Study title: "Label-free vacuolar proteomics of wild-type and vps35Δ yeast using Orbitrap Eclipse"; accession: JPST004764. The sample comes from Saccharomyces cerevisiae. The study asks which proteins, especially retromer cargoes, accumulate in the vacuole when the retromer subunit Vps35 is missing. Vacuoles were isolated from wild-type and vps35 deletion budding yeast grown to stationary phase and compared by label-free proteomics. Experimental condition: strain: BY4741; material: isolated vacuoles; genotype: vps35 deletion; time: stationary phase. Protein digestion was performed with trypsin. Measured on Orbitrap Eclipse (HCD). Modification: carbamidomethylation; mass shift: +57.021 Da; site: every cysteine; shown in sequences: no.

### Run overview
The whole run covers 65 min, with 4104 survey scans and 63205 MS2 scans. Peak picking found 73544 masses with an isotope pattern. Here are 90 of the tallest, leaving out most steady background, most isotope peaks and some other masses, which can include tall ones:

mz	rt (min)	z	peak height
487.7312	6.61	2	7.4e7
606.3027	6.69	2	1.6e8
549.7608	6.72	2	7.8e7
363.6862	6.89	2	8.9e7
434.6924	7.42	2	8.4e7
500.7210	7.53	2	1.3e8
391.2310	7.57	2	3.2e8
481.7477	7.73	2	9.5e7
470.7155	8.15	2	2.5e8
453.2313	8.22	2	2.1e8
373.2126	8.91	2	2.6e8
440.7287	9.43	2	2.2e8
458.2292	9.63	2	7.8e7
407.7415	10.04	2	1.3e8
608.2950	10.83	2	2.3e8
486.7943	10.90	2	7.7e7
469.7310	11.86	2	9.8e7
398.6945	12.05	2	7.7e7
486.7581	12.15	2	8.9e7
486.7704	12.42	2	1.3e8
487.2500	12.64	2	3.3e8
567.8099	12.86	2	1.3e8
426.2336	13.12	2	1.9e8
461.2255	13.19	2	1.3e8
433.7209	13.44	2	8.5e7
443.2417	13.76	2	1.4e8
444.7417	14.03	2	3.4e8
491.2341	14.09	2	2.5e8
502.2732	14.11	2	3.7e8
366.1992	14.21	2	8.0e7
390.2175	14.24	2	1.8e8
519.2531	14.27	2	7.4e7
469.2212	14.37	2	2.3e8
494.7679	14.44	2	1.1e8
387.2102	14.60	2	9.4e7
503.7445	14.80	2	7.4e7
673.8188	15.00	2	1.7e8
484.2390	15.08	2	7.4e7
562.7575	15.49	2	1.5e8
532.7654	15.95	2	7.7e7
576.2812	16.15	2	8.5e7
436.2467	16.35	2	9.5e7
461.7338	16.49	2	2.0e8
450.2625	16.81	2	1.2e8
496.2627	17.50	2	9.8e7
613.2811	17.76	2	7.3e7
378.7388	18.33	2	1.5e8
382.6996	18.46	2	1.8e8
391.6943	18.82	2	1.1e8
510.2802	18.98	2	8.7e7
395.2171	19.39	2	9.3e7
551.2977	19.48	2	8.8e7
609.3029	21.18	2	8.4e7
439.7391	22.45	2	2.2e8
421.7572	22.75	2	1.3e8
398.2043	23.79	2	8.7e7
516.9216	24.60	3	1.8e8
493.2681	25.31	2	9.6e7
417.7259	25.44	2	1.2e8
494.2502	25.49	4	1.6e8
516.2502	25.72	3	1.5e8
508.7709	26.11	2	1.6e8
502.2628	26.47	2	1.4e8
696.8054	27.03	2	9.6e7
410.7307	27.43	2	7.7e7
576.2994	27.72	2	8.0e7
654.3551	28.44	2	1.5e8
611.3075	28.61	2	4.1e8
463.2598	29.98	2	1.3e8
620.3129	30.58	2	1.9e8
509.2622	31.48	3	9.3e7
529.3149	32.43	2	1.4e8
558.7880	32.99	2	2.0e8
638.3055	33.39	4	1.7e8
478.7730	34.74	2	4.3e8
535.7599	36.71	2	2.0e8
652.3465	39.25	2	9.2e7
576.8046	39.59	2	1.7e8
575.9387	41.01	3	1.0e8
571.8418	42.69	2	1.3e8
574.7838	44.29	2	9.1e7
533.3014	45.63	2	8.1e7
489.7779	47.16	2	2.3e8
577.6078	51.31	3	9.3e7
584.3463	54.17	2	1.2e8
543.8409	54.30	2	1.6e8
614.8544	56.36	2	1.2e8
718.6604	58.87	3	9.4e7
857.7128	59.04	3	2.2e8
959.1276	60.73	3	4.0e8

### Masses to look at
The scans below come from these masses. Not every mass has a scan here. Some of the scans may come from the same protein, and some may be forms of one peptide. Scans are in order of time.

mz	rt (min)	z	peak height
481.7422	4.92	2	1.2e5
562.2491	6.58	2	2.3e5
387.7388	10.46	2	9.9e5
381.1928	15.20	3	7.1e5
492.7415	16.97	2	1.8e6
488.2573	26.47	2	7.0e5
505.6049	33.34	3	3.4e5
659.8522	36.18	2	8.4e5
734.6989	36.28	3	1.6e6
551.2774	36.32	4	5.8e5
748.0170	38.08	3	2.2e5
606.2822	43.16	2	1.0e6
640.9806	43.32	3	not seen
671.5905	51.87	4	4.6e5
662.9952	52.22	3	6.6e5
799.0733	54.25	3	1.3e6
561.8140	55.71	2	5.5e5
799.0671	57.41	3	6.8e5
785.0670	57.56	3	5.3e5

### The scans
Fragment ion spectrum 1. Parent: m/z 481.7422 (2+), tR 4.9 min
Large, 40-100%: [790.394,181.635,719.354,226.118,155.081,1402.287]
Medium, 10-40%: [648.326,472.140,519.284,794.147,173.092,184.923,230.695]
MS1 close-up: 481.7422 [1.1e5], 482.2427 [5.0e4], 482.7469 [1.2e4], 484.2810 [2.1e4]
Explained peaks: {"y5": 519.284, "y6": 648.326, "y7": 719.354, "y8": 790.394, "b2": 173.092, "b2-H2O": 155.081, "b3-H2O": 226.118}
Candidates: {"ATAAESDVAK": "90%"}
From: Large ribosomal subunit protein uL13A (RPL16A, P26784)

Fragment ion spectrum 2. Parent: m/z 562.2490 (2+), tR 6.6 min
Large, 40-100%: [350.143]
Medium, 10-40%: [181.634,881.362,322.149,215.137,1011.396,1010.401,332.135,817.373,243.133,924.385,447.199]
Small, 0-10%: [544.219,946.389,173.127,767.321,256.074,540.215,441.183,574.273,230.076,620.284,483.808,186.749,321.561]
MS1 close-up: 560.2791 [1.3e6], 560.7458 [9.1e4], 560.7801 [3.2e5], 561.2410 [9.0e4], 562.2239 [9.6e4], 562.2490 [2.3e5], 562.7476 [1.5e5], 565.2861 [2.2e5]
Explained peaks: {"y5": 620.284, "y6": 767.321, "y7": 881.362, "y7(2+)": 441.183, "y8": 1010.401, "b2": 243.133, "a2": 215.137, "y8 isotope": 1011.396}
Candidates: {"IENM[Oxidation]TENEK": "99%"}
From: Transcriptional regulatory protein SIN3 (SIN3, P22579)

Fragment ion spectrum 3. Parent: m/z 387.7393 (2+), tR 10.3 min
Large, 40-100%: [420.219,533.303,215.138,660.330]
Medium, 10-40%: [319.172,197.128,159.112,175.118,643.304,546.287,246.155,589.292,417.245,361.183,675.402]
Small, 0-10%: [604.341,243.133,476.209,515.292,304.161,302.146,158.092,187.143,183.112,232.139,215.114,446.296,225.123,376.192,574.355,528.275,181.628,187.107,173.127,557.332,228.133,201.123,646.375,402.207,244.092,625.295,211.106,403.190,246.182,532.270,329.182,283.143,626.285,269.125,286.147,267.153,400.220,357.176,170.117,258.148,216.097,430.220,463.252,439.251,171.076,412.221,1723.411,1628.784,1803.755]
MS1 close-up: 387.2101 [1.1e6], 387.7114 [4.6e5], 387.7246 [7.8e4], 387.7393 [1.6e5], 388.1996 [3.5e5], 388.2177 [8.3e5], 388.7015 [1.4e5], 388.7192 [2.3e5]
Explained peaks: {"y2": 246.182, "y4": 446.296, "y5": 574.355, "y6": 675.402, "b2": 201.123, "b3": 329.182, "y4-NH3(2+)": 215.138, "y5-NH3": 557.332, "b2-H2O": 183.112, "a2": 173.127}
Candidates: {"VTQSLVK": "65%", "none of these": "35%"}
From: Transcriptional regulatory protein SIN3 (SIN3, P22579), if the peptide is right

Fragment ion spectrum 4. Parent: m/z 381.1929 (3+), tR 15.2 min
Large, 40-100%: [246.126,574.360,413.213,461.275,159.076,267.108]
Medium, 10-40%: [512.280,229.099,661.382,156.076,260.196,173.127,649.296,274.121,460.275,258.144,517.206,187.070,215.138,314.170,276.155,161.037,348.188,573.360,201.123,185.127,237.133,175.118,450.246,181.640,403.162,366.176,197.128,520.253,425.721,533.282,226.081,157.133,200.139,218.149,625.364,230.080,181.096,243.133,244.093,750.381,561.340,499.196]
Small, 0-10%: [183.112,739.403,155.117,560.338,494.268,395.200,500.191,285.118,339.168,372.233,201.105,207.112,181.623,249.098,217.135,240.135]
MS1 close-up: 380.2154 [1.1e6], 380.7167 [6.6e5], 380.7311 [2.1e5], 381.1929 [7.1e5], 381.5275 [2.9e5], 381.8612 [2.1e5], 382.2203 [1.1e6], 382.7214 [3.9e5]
Explained peaks: {"y2": 276.155, "y3": 413.213, "y3(2+)": 207.112, "y4": 512.280, "y5": 625.364, "y6": 739.403, "b2": 274.121, "b3": 403.162, "b4": 517.206, "y2-H2O": 258.144, "y3-H2O": 395.200, "y4-H2O": 494.268, "y7-H2O(2+)": 425.721, "b4-H2O": 499.196, "a2": 246.126, "internal-VHE": 366.176}
Candidates: {"CIENIVHEK": "99%"}
From: Transcriptional regulatory protein SIN3 (SIN3, P22579)

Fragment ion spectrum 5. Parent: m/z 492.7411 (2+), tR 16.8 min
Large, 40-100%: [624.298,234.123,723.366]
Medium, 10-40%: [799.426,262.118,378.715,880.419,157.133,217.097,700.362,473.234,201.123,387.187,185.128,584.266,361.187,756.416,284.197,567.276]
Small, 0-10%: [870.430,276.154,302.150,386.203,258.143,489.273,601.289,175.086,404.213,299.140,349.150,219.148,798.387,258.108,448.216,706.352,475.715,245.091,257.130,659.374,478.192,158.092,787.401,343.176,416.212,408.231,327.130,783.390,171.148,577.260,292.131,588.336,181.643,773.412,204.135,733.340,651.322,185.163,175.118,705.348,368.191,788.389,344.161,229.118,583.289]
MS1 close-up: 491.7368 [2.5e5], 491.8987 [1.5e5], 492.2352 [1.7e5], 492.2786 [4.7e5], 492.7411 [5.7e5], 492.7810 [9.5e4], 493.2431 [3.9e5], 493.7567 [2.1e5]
Explained peaks: {"y2": 276.154, "y3": 404.213, "y4": 567.276, "y5": 624.298, "y6": 723.366, "y7": 870.430, "b2": 262.118, "b3": 361.187, "y2-H2O": 258.143, "y3-H2O": 386.203, "y3-NH3": 387.187, "y6-H2O": 705.348, "b2-NH3": 245.091, "b3-H2O": 343.176, "b3-NH3": 344.161, "a2": 234.123, "internal-QE": 258.108, "internal-YQ": 292.131, "internal-GYQ": 349.150, "internal-VGYQ": 448.216, "internal-GYQE": 478.192}
Candidates: {"NFVGYQEK": "99%"}
From: Transcriptional regulatory protein SIN3 (SIN3, P22579)

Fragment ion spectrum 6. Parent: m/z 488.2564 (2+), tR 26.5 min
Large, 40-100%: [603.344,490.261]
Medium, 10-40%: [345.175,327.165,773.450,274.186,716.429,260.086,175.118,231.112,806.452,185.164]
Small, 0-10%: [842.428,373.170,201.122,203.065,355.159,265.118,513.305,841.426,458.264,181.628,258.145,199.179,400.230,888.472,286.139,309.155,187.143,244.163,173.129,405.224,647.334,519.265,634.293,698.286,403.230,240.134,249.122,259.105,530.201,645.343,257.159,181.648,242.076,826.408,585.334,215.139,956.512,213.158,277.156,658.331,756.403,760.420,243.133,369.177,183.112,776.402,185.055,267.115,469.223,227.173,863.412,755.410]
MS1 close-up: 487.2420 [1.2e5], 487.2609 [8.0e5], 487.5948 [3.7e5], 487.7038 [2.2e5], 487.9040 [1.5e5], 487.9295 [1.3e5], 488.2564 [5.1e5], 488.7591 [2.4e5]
Explained peaks: {"y1": 175.118, "y2": 274.186, "y3": 403.230, "y4": 490.261, "y5": 603.344, "y6": 716.429, "y7": 773.450, "y8": 888.472, "b2": 203.065, "b3": 260.086, "b4": 373.170, "y2-NH3": 257.159, "y5-H2O": 585.334, "b2-H2O": 185.055, "b3-H2O": 242.076, "b4-H2O": 355.159, "b5-NH3": 469.223, "a4": 345.175, "internal-IS-CO": 173.129, "internal-IS-H2O": 183.112, "internal-II-CO": 199.179, "internal-IS": 201.122, "internal-II": 227.173, "internal-N[Deamidated]GI": 286.139}
Candidates: {"SN[Deamidated]GIISEVR": "99%"}
From: Ornithine aminotransferase (CAR2, P07991)

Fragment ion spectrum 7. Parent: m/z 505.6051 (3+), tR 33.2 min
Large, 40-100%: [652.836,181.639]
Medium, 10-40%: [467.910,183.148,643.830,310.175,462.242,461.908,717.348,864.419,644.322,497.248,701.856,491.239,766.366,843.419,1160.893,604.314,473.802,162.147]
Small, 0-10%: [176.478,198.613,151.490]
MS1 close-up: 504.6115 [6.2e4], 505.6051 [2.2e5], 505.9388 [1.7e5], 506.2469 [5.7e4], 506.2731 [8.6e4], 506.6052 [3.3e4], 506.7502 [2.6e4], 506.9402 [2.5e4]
Explained peaks: {"y2": 310.175, "y7": 843.419, "y11(2+)": 604.314, "y12(2+)": 652.836, "y13(3+)": 467.910, "y12-H2O(2+)": 643.830, "y12-NH3(2+)": 644.322, "a2": 183.148}
Candidates: {"LPPGLGHTSMTIYK": "90%"}
From: Transcriptional regulatory protein SIN3 (SIN3, P22579)

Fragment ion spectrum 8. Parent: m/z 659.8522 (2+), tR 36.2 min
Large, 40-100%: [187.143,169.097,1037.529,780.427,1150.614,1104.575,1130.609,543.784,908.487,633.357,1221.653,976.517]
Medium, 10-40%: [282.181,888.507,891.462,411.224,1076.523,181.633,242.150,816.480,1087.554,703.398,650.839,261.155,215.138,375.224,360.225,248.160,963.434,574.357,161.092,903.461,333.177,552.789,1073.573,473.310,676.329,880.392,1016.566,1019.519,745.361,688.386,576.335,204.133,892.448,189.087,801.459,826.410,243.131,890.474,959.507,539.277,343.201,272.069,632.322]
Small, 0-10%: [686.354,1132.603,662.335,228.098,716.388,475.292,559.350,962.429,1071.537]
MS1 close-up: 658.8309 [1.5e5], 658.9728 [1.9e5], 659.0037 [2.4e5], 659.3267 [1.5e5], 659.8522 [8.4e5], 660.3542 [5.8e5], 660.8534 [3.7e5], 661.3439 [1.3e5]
Explained peaks: {"y2": 261.155, "y3": 360.225, "y4": 473.310, "y5": 574.357, "y6": 703.398, "y7": 816.480, "y8": 976.517, "y9": 1104.575, "y9(2+)": 552.789, "b2": 215.138, "b3": 343.201, "b6": 745.361, "y9-NH3": 1087.554, "y9-H2O(2+)": 543.784, "a2": 187.143, "prec-H2O(2+)": 650.839}
Candidates: {"TIQCLETIVNK": "99%"}
From: Transcriptional regulatory protein SIN3 (SIN3, P22579)
Probably co-isolated: PALEQFGTNLTK (2+, m/z 659.85): b2 169.097, y2 248.160, b3 282.181, b4 411.224, y4 475.292, y5 576.335, y6 633.357, b6 686.354, y7 780.427, y8 908.487, y9 1037.529, y10 1150.614, y11 1221.653

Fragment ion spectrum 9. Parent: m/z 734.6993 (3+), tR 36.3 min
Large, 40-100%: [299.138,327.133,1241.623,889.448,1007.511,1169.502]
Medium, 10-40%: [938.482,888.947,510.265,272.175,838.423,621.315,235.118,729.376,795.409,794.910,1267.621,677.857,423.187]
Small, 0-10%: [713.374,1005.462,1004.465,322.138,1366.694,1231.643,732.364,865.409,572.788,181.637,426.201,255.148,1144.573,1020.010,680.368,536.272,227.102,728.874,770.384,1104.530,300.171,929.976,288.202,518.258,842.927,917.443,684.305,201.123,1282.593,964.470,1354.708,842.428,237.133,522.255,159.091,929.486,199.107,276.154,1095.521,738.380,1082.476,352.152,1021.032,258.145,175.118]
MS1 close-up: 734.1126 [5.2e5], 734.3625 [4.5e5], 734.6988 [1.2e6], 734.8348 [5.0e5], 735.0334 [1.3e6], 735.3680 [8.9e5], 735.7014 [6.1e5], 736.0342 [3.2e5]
Explained peaks: {"y2": 276.154, "y4": 510.265, "y6": 680.368, "y9": 1007.511, "y10": 1144.573, "y10(2+)": 572.788, "y11": 1241.623, "y11(2+)": 621.315, "y12": 1354.708, "y12(2+)": 677.857, "y13(2+)": 713.374, "y14(2+)": 794.910, "y15(2+)": 838.423, "y16(2+)": 888.947, "y17(2+)": 938.482, "y18(2+)": 1020.010, "b2": 327.133, "b3": 426.201, "y2-H2O": 258.145, "a2": 299.138, "internal-PT": 199.107, "internal-VT": 201.123, "internal-PH": 235.118, "internal-SYA": 322.138, "internal-TSY": 352.152, "internal-TSYA": 423.187, "y14(2+) isotope": 795.409, "y16(2+) isotope": 889.448}
Candidates: {"YYVTSYALPHPTEGIPHEK": "99%"}
From: Transcriptional regulatory protein SIN3 (SIN3, P22579)

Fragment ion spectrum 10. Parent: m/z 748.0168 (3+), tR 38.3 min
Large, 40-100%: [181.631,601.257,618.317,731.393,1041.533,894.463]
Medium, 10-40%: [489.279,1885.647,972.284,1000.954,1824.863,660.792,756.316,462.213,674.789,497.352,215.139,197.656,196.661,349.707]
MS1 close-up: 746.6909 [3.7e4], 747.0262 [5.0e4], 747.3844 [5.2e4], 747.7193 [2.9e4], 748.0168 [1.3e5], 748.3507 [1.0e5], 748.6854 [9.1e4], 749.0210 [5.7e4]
Explained peaks: {"y4": 489.279, "y5": 618.317, "y6": 731.393, "y7": 894.463, "y8": 1041.533, "b7(2+)": 462.213, "b9(2+)": 601.257, "b10(2+)": 674.789, "b11(2+)": 756.316, "a2": 215.139}
Candidates: {"IEEERHEYDFYIESNLR": "90%"}
From: Transcriptional regulatory protein SIN3 (SIN3, P22579)

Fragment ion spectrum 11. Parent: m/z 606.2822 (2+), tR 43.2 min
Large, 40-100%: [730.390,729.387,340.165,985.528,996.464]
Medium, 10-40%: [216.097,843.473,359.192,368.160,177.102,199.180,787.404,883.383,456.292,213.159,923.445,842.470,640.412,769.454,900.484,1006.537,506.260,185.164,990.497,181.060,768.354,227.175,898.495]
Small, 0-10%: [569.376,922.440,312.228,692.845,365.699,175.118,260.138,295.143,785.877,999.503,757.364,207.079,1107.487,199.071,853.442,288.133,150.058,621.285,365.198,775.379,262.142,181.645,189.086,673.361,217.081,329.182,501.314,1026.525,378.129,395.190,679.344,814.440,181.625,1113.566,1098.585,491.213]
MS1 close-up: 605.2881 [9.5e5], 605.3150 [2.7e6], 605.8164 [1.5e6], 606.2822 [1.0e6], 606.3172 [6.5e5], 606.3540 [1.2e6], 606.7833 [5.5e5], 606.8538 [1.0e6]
Explained peaks: {"y2": 262.142, "y3": 359.192, "y4": 506.260, "y5": 621.285, "y6": 768.354, "y7": 883.383, "y8": 996.464, "b2": 216.097, "b3": 329.182, "y9-NH3": 1107.487, "b2-NH3": 199.071}
Candidates: {"SQLDFDFPDK": "99%"}
From: Transcriptional regulatory protein SIN3 (SIN3, P22579)

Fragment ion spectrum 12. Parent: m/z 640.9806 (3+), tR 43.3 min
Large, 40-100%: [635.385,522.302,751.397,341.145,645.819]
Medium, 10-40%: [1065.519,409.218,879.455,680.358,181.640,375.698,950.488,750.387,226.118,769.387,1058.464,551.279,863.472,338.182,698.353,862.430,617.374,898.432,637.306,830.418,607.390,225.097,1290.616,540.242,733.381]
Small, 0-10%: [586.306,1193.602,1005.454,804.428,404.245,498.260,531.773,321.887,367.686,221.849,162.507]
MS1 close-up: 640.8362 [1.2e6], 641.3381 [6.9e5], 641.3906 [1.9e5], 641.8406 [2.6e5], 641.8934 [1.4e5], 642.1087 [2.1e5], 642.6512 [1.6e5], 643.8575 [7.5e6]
Explained peaks: {"y5": 551.279, "y6": 698.353, "y7": 769.387, "y8": 898.432, "y9": 1058.464, "b6": 750.387, "b6(2+)": 375.698, "b7": 863.472}
Candidates: {"HRLDLDLCEAFGPSYK": "90%"}
From: Transcriptional regulatory protein SIN3 (SIN3, P22579)

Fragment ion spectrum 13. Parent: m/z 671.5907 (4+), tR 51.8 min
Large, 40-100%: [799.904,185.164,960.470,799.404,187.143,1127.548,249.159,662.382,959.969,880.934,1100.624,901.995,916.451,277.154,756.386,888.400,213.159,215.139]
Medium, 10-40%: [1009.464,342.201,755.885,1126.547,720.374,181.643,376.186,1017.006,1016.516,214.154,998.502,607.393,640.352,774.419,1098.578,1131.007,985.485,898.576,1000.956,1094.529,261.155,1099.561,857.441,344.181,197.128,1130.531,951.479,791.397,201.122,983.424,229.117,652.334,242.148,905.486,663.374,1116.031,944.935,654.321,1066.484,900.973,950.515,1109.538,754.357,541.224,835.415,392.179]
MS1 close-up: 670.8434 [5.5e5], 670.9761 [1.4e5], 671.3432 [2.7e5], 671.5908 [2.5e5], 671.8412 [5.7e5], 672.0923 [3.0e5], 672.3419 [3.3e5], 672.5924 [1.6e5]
Explained peaks: {"y3(2+)": 187.143, "y5": 607.393, "y9": 1098.578, "y12(2+)": 720.374, "y13(2+)": 755.885, "y14(2+)": 799.404, "y15(2+)": 880.934, "y16(2+)": 916.451, "y17(2+)": 959.969, "y18(2+)": 1016.516, "y22(3+)": 857.441, "b2": 277.154, "b5": 652.334, "b8-H2O": 905.486, "a2": 249.159, "internal-LDF": 376.186, "internal-YLD": 392.179, "y13(2+) isotope": 756.386, "y14(2+) isotope": 799.904, "y17(2+) isotope": 960.470}
Candidates: {"LYLDFLSAYSAVNQGHCHPHIIK": "99%"}
From: Ornithine aminotransferase (CAR2, P07991)

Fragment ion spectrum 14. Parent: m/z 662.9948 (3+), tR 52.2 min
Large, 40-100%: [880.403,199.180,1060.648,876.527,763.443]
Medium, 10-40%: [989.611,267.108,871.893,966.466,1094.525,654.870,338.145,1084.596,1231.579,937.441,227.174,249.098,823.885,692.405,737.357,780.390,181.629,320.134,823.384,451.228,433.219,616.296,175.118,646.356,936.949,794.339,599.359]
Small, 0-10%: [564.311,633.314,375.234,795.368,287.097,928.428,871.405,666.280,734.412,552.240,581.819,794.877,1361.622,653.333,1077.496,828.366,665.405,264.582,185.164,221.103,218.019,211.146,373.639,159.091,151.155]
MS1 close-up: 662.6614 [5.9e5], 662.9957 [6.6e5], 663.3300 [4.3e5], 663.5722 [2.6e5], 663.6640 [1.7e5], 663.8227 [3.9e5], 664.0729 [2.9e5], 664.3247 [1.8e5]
Explained peaks: {"y1": 175.118, "y3": 375.234, "y5": 633.314, "y6": 780.390, "y7": 966.466, "y8": 1094.525, "y9": 1231.579, "y9(2+)": 616.296, "y11(2+)": 737.357, "y12(2+)": 794.877, "y13(2+)": 823.384, "y14(2+)": 880.403, "y15(2+)": 936.949, "b2": 227.174, "y8-NH3": 1077.496, "y14-H2O(2+)": 871.405, "y14-NH3(2+)": 871.893, "y15-NH3(2+)": 928.428, "a2": 199.180, "internal-EH-H2O": 249.098, "internal-EH": 267.108, "internal-NGD": 287.097, "imm. W": 159.091, "y13(2+) isotope": 823.885}
Candidates: {"LINGDLEHQWFEESLR via the M+1 peak": "99%"}
From: Transcriptional regulatory protein SIN3 (SIN3, P22579)

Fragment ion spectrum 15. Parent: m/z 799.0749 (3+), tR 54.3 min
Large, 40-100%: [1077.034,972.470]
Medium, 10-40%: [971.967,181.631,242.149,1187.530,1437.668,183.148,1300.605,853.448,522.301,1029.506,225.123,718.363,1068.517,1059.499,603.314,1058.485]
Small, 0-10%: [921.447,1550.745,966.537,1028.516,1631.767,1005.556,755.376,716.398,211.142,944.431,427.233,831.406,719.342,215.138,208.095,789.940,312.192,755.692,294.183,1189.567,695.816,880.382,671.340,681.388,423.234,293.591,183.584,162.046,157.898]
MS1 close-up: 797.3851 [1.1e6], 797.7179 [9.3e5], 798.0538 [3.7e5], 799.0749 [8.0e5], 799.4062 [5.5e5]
Explained peaks: {"y3": 423.234, "y4": 522.301, "y8": 944.431, "y9": 1058.485, "y10": 1187.530, "y11": 1300.605, "y12": 1437.668, "y12(2+)": 719.342, "y13": 1550.745, "y15(2+)": 921.447, "y16(2+)": 971.967, "y17(2+)": 1028.516, "y18(2+)": 1077.034, "y18(3+)": 718.363, "b2": 242.149, "b6": 716.398, "y14-NH3(2+)": 831.406, "y18-NH3(2+)": 1068.517, "b2-NH3": 225.123, "internal-PI-CO": 183.148, "internal-PI": 211.142, "internal-IT": 215.138, "internal-PIT": 312.192, "internal-PITYQ": 603.314, "y16(2+) isotope": 972.470}
Candidates: {"IQPITYQLHIENGSYDVFTR via the M+1 peak": "99%"}
From: Transcriptional regulatory protein SIN3 (SIN3, P22579)

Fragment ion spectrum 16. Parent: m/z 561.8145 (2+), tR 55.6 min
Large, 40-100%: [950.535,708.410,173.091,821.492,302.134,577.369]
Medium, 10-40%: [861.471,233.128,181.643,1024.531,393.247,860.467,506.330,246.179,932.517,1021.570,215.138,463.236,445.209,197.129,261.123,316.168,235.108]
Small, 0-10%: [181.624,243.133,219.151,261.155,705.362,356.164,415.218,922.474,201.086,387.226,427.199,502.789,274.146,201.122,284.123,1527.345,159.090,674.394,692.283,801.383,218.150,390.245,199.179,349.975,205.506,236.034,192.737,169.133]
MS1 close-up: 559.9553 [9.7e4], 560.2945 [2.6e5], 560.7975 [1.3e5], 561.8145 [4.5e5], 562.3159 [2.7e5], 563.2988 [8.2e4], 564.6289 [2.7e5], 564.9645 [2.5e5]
Explained peaks: {"y2": 246.179, "y3": 393.247, "y4": 506.330, "y5": 577.369, "y6": 708.410, "y7": 821.492, "y8": 950.535, "y9": 1021.570, "b2": 173.091, "b3": 302.134, "b4": 415.218, "y8-H2O": 932.517, "b3-H2O": 284.123, "internal-AE": 201.086, "internal-EI-CO": 215.138, "internal-EI": 243.133, "internal-IMA": 316.168, "internal-AEIM": 445.209, "internal-MALF": 463.236}
Candidates: {"TAEIMALFVK": "99%"}
From: Transcriptional regulatory protein SIN3 (SIN3, P22579)

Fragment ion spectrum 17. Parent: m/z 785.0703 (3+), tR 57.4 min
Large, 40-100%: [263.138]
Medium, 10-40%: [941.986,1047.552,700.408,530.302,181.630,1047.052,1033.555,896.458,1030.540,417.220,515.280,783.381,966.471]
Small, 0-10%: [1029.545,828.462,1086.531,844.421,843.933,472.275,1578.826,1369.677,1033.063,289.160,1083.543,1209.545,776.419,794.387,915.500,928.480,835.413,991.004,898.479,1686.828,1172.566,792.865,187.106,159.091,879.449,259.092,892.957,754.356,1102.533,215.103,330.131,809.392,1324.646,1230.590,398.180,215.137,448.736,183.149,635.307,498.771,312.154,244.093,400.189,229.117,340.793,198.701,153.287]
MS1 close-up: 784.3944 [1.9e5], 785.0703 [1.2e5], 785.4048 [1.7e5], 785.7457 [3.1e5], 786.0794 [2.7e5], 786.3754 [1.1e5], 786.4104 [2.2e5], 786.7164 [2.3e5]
Explained peaks: {"y2": 289.160, "y3": 417.220, "y4": 530.302, "y6": 700.408, "y7": 828.462, "y8": 915.500, "y9": 1029.545, "y9(2+)": 515.280, "b3": 398.180, "b7": 783.381, "b8": 896.458, "b12": 1324.646, "y3-NH3": 400.189, "y8-NH3": 898.479, "y10-NH3": 1083.543, "b8-NH3": 879.449, "internal-EEA": 330.131, "imm. W": 159.091}
Candidates: {"NPWLTGNLVEEANSQGIIQNR": "90%"}
From: Transcriptional regulatory protein SIN3 (SIN3, P22579)

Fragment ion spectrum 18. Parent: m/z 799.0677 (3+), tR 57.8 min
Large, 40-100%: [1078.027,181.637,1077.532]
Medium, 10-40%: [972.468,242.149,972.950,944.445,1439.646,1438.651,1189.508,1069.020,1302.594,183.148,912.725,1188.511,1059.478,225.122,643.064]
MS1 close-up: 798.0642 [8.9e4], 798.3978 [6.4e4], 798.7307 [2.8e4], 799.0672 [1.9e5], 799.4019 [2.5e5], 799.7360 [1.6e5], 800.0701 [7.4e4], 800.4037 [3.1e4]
Explained peaks: {"y8": 944.445, "y9": 1059.478, "y10": 1188.511, "y12": 1438.651, "y16(2+)": 972.468, "y18(2+)": 1077.532, "b2": 242.149, "y18-NH3(2+)": 1069.020, "b2-NH3": 225.122, "y18(2+) isotope": 1078.027, "y10 isotope": 1189.508, "y12 isotope": 1439.646}
Candidates: {"IQPITYQLHIEN[Deamidated]GSYDVFTR": "90%"}
From: Transcriptional regulatory protein SIN3 (SIN3, P22579)

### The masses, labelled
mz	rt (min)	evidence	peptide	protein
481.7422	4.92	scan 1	ATAAESDVAK	RPL16A
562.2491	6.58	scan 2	IENM[Oxidation]TENEK	SIN3
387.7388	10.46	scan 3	VTQSLVK (uncertain)	SIN3, if the peptide is right
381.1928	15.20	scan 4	CIENIVHEK	SIN3
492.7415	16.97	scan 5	NFVGYQEK	SIN3
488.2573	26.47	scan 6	SN[Deamidated]GIISEVR	CAR2
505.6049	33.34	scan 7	LPPGLGHTSMTIYK	SIN3
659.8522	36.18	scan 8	TIQCLETIVNK	SIN3
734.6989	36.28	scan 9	YYVTSYALPHPTEGIPHEK	SIN3
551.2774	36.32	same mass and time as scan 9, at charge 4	YYVTSYALPHPTEGIPHEK	SIN3
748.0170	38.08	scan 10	IEEERHEYDFYIESNLR	SIN3
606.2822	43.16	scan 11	SQLDFDFPDK	SIN3
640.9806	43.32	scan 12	HRLDLDLCEAFGPSYK	SIN3
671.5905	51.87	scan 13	LYLDFLSAYSAVNQGHCHPHIIK	CAR2
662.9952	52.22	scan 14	LINGDLEHQWFEESLR via the M+1 peak	SIN3
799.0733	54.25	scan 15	IQPITYQLHIENGSYDVFTR via the M+1 peak	SIN3
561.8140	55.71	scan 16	TAEIMALFVK	SIN3
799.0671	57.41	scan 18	IQPITYQLHIEN[Deamidated]GSYDVFTR	SIN3
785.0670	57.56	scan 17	NPWLTGNLVEEANSQGIIQNR	SIN3

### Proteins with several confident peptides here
- Scans 2, 4, 5, 7, 8, 9, 10, 11, 12, 14, 15, 16, 17 and 18: 13 peptides of Transcriptional regulatory protein SIN3 (SIN3, P22579). These scans cover residues 722-729, 732-756, 810-846, 851-864, 973-982, 1113-1133, 1214-1229, 1262-1271, 1336-1354 and 1393-1412 of its 1536 residues. Scan 3 may belong here too.
- Scans 6 and 13: 2 peptides of Ornithine aminotransferase (CAR2, P07991). These scans cover residues 45-67 and 347-355 of its 424 residues.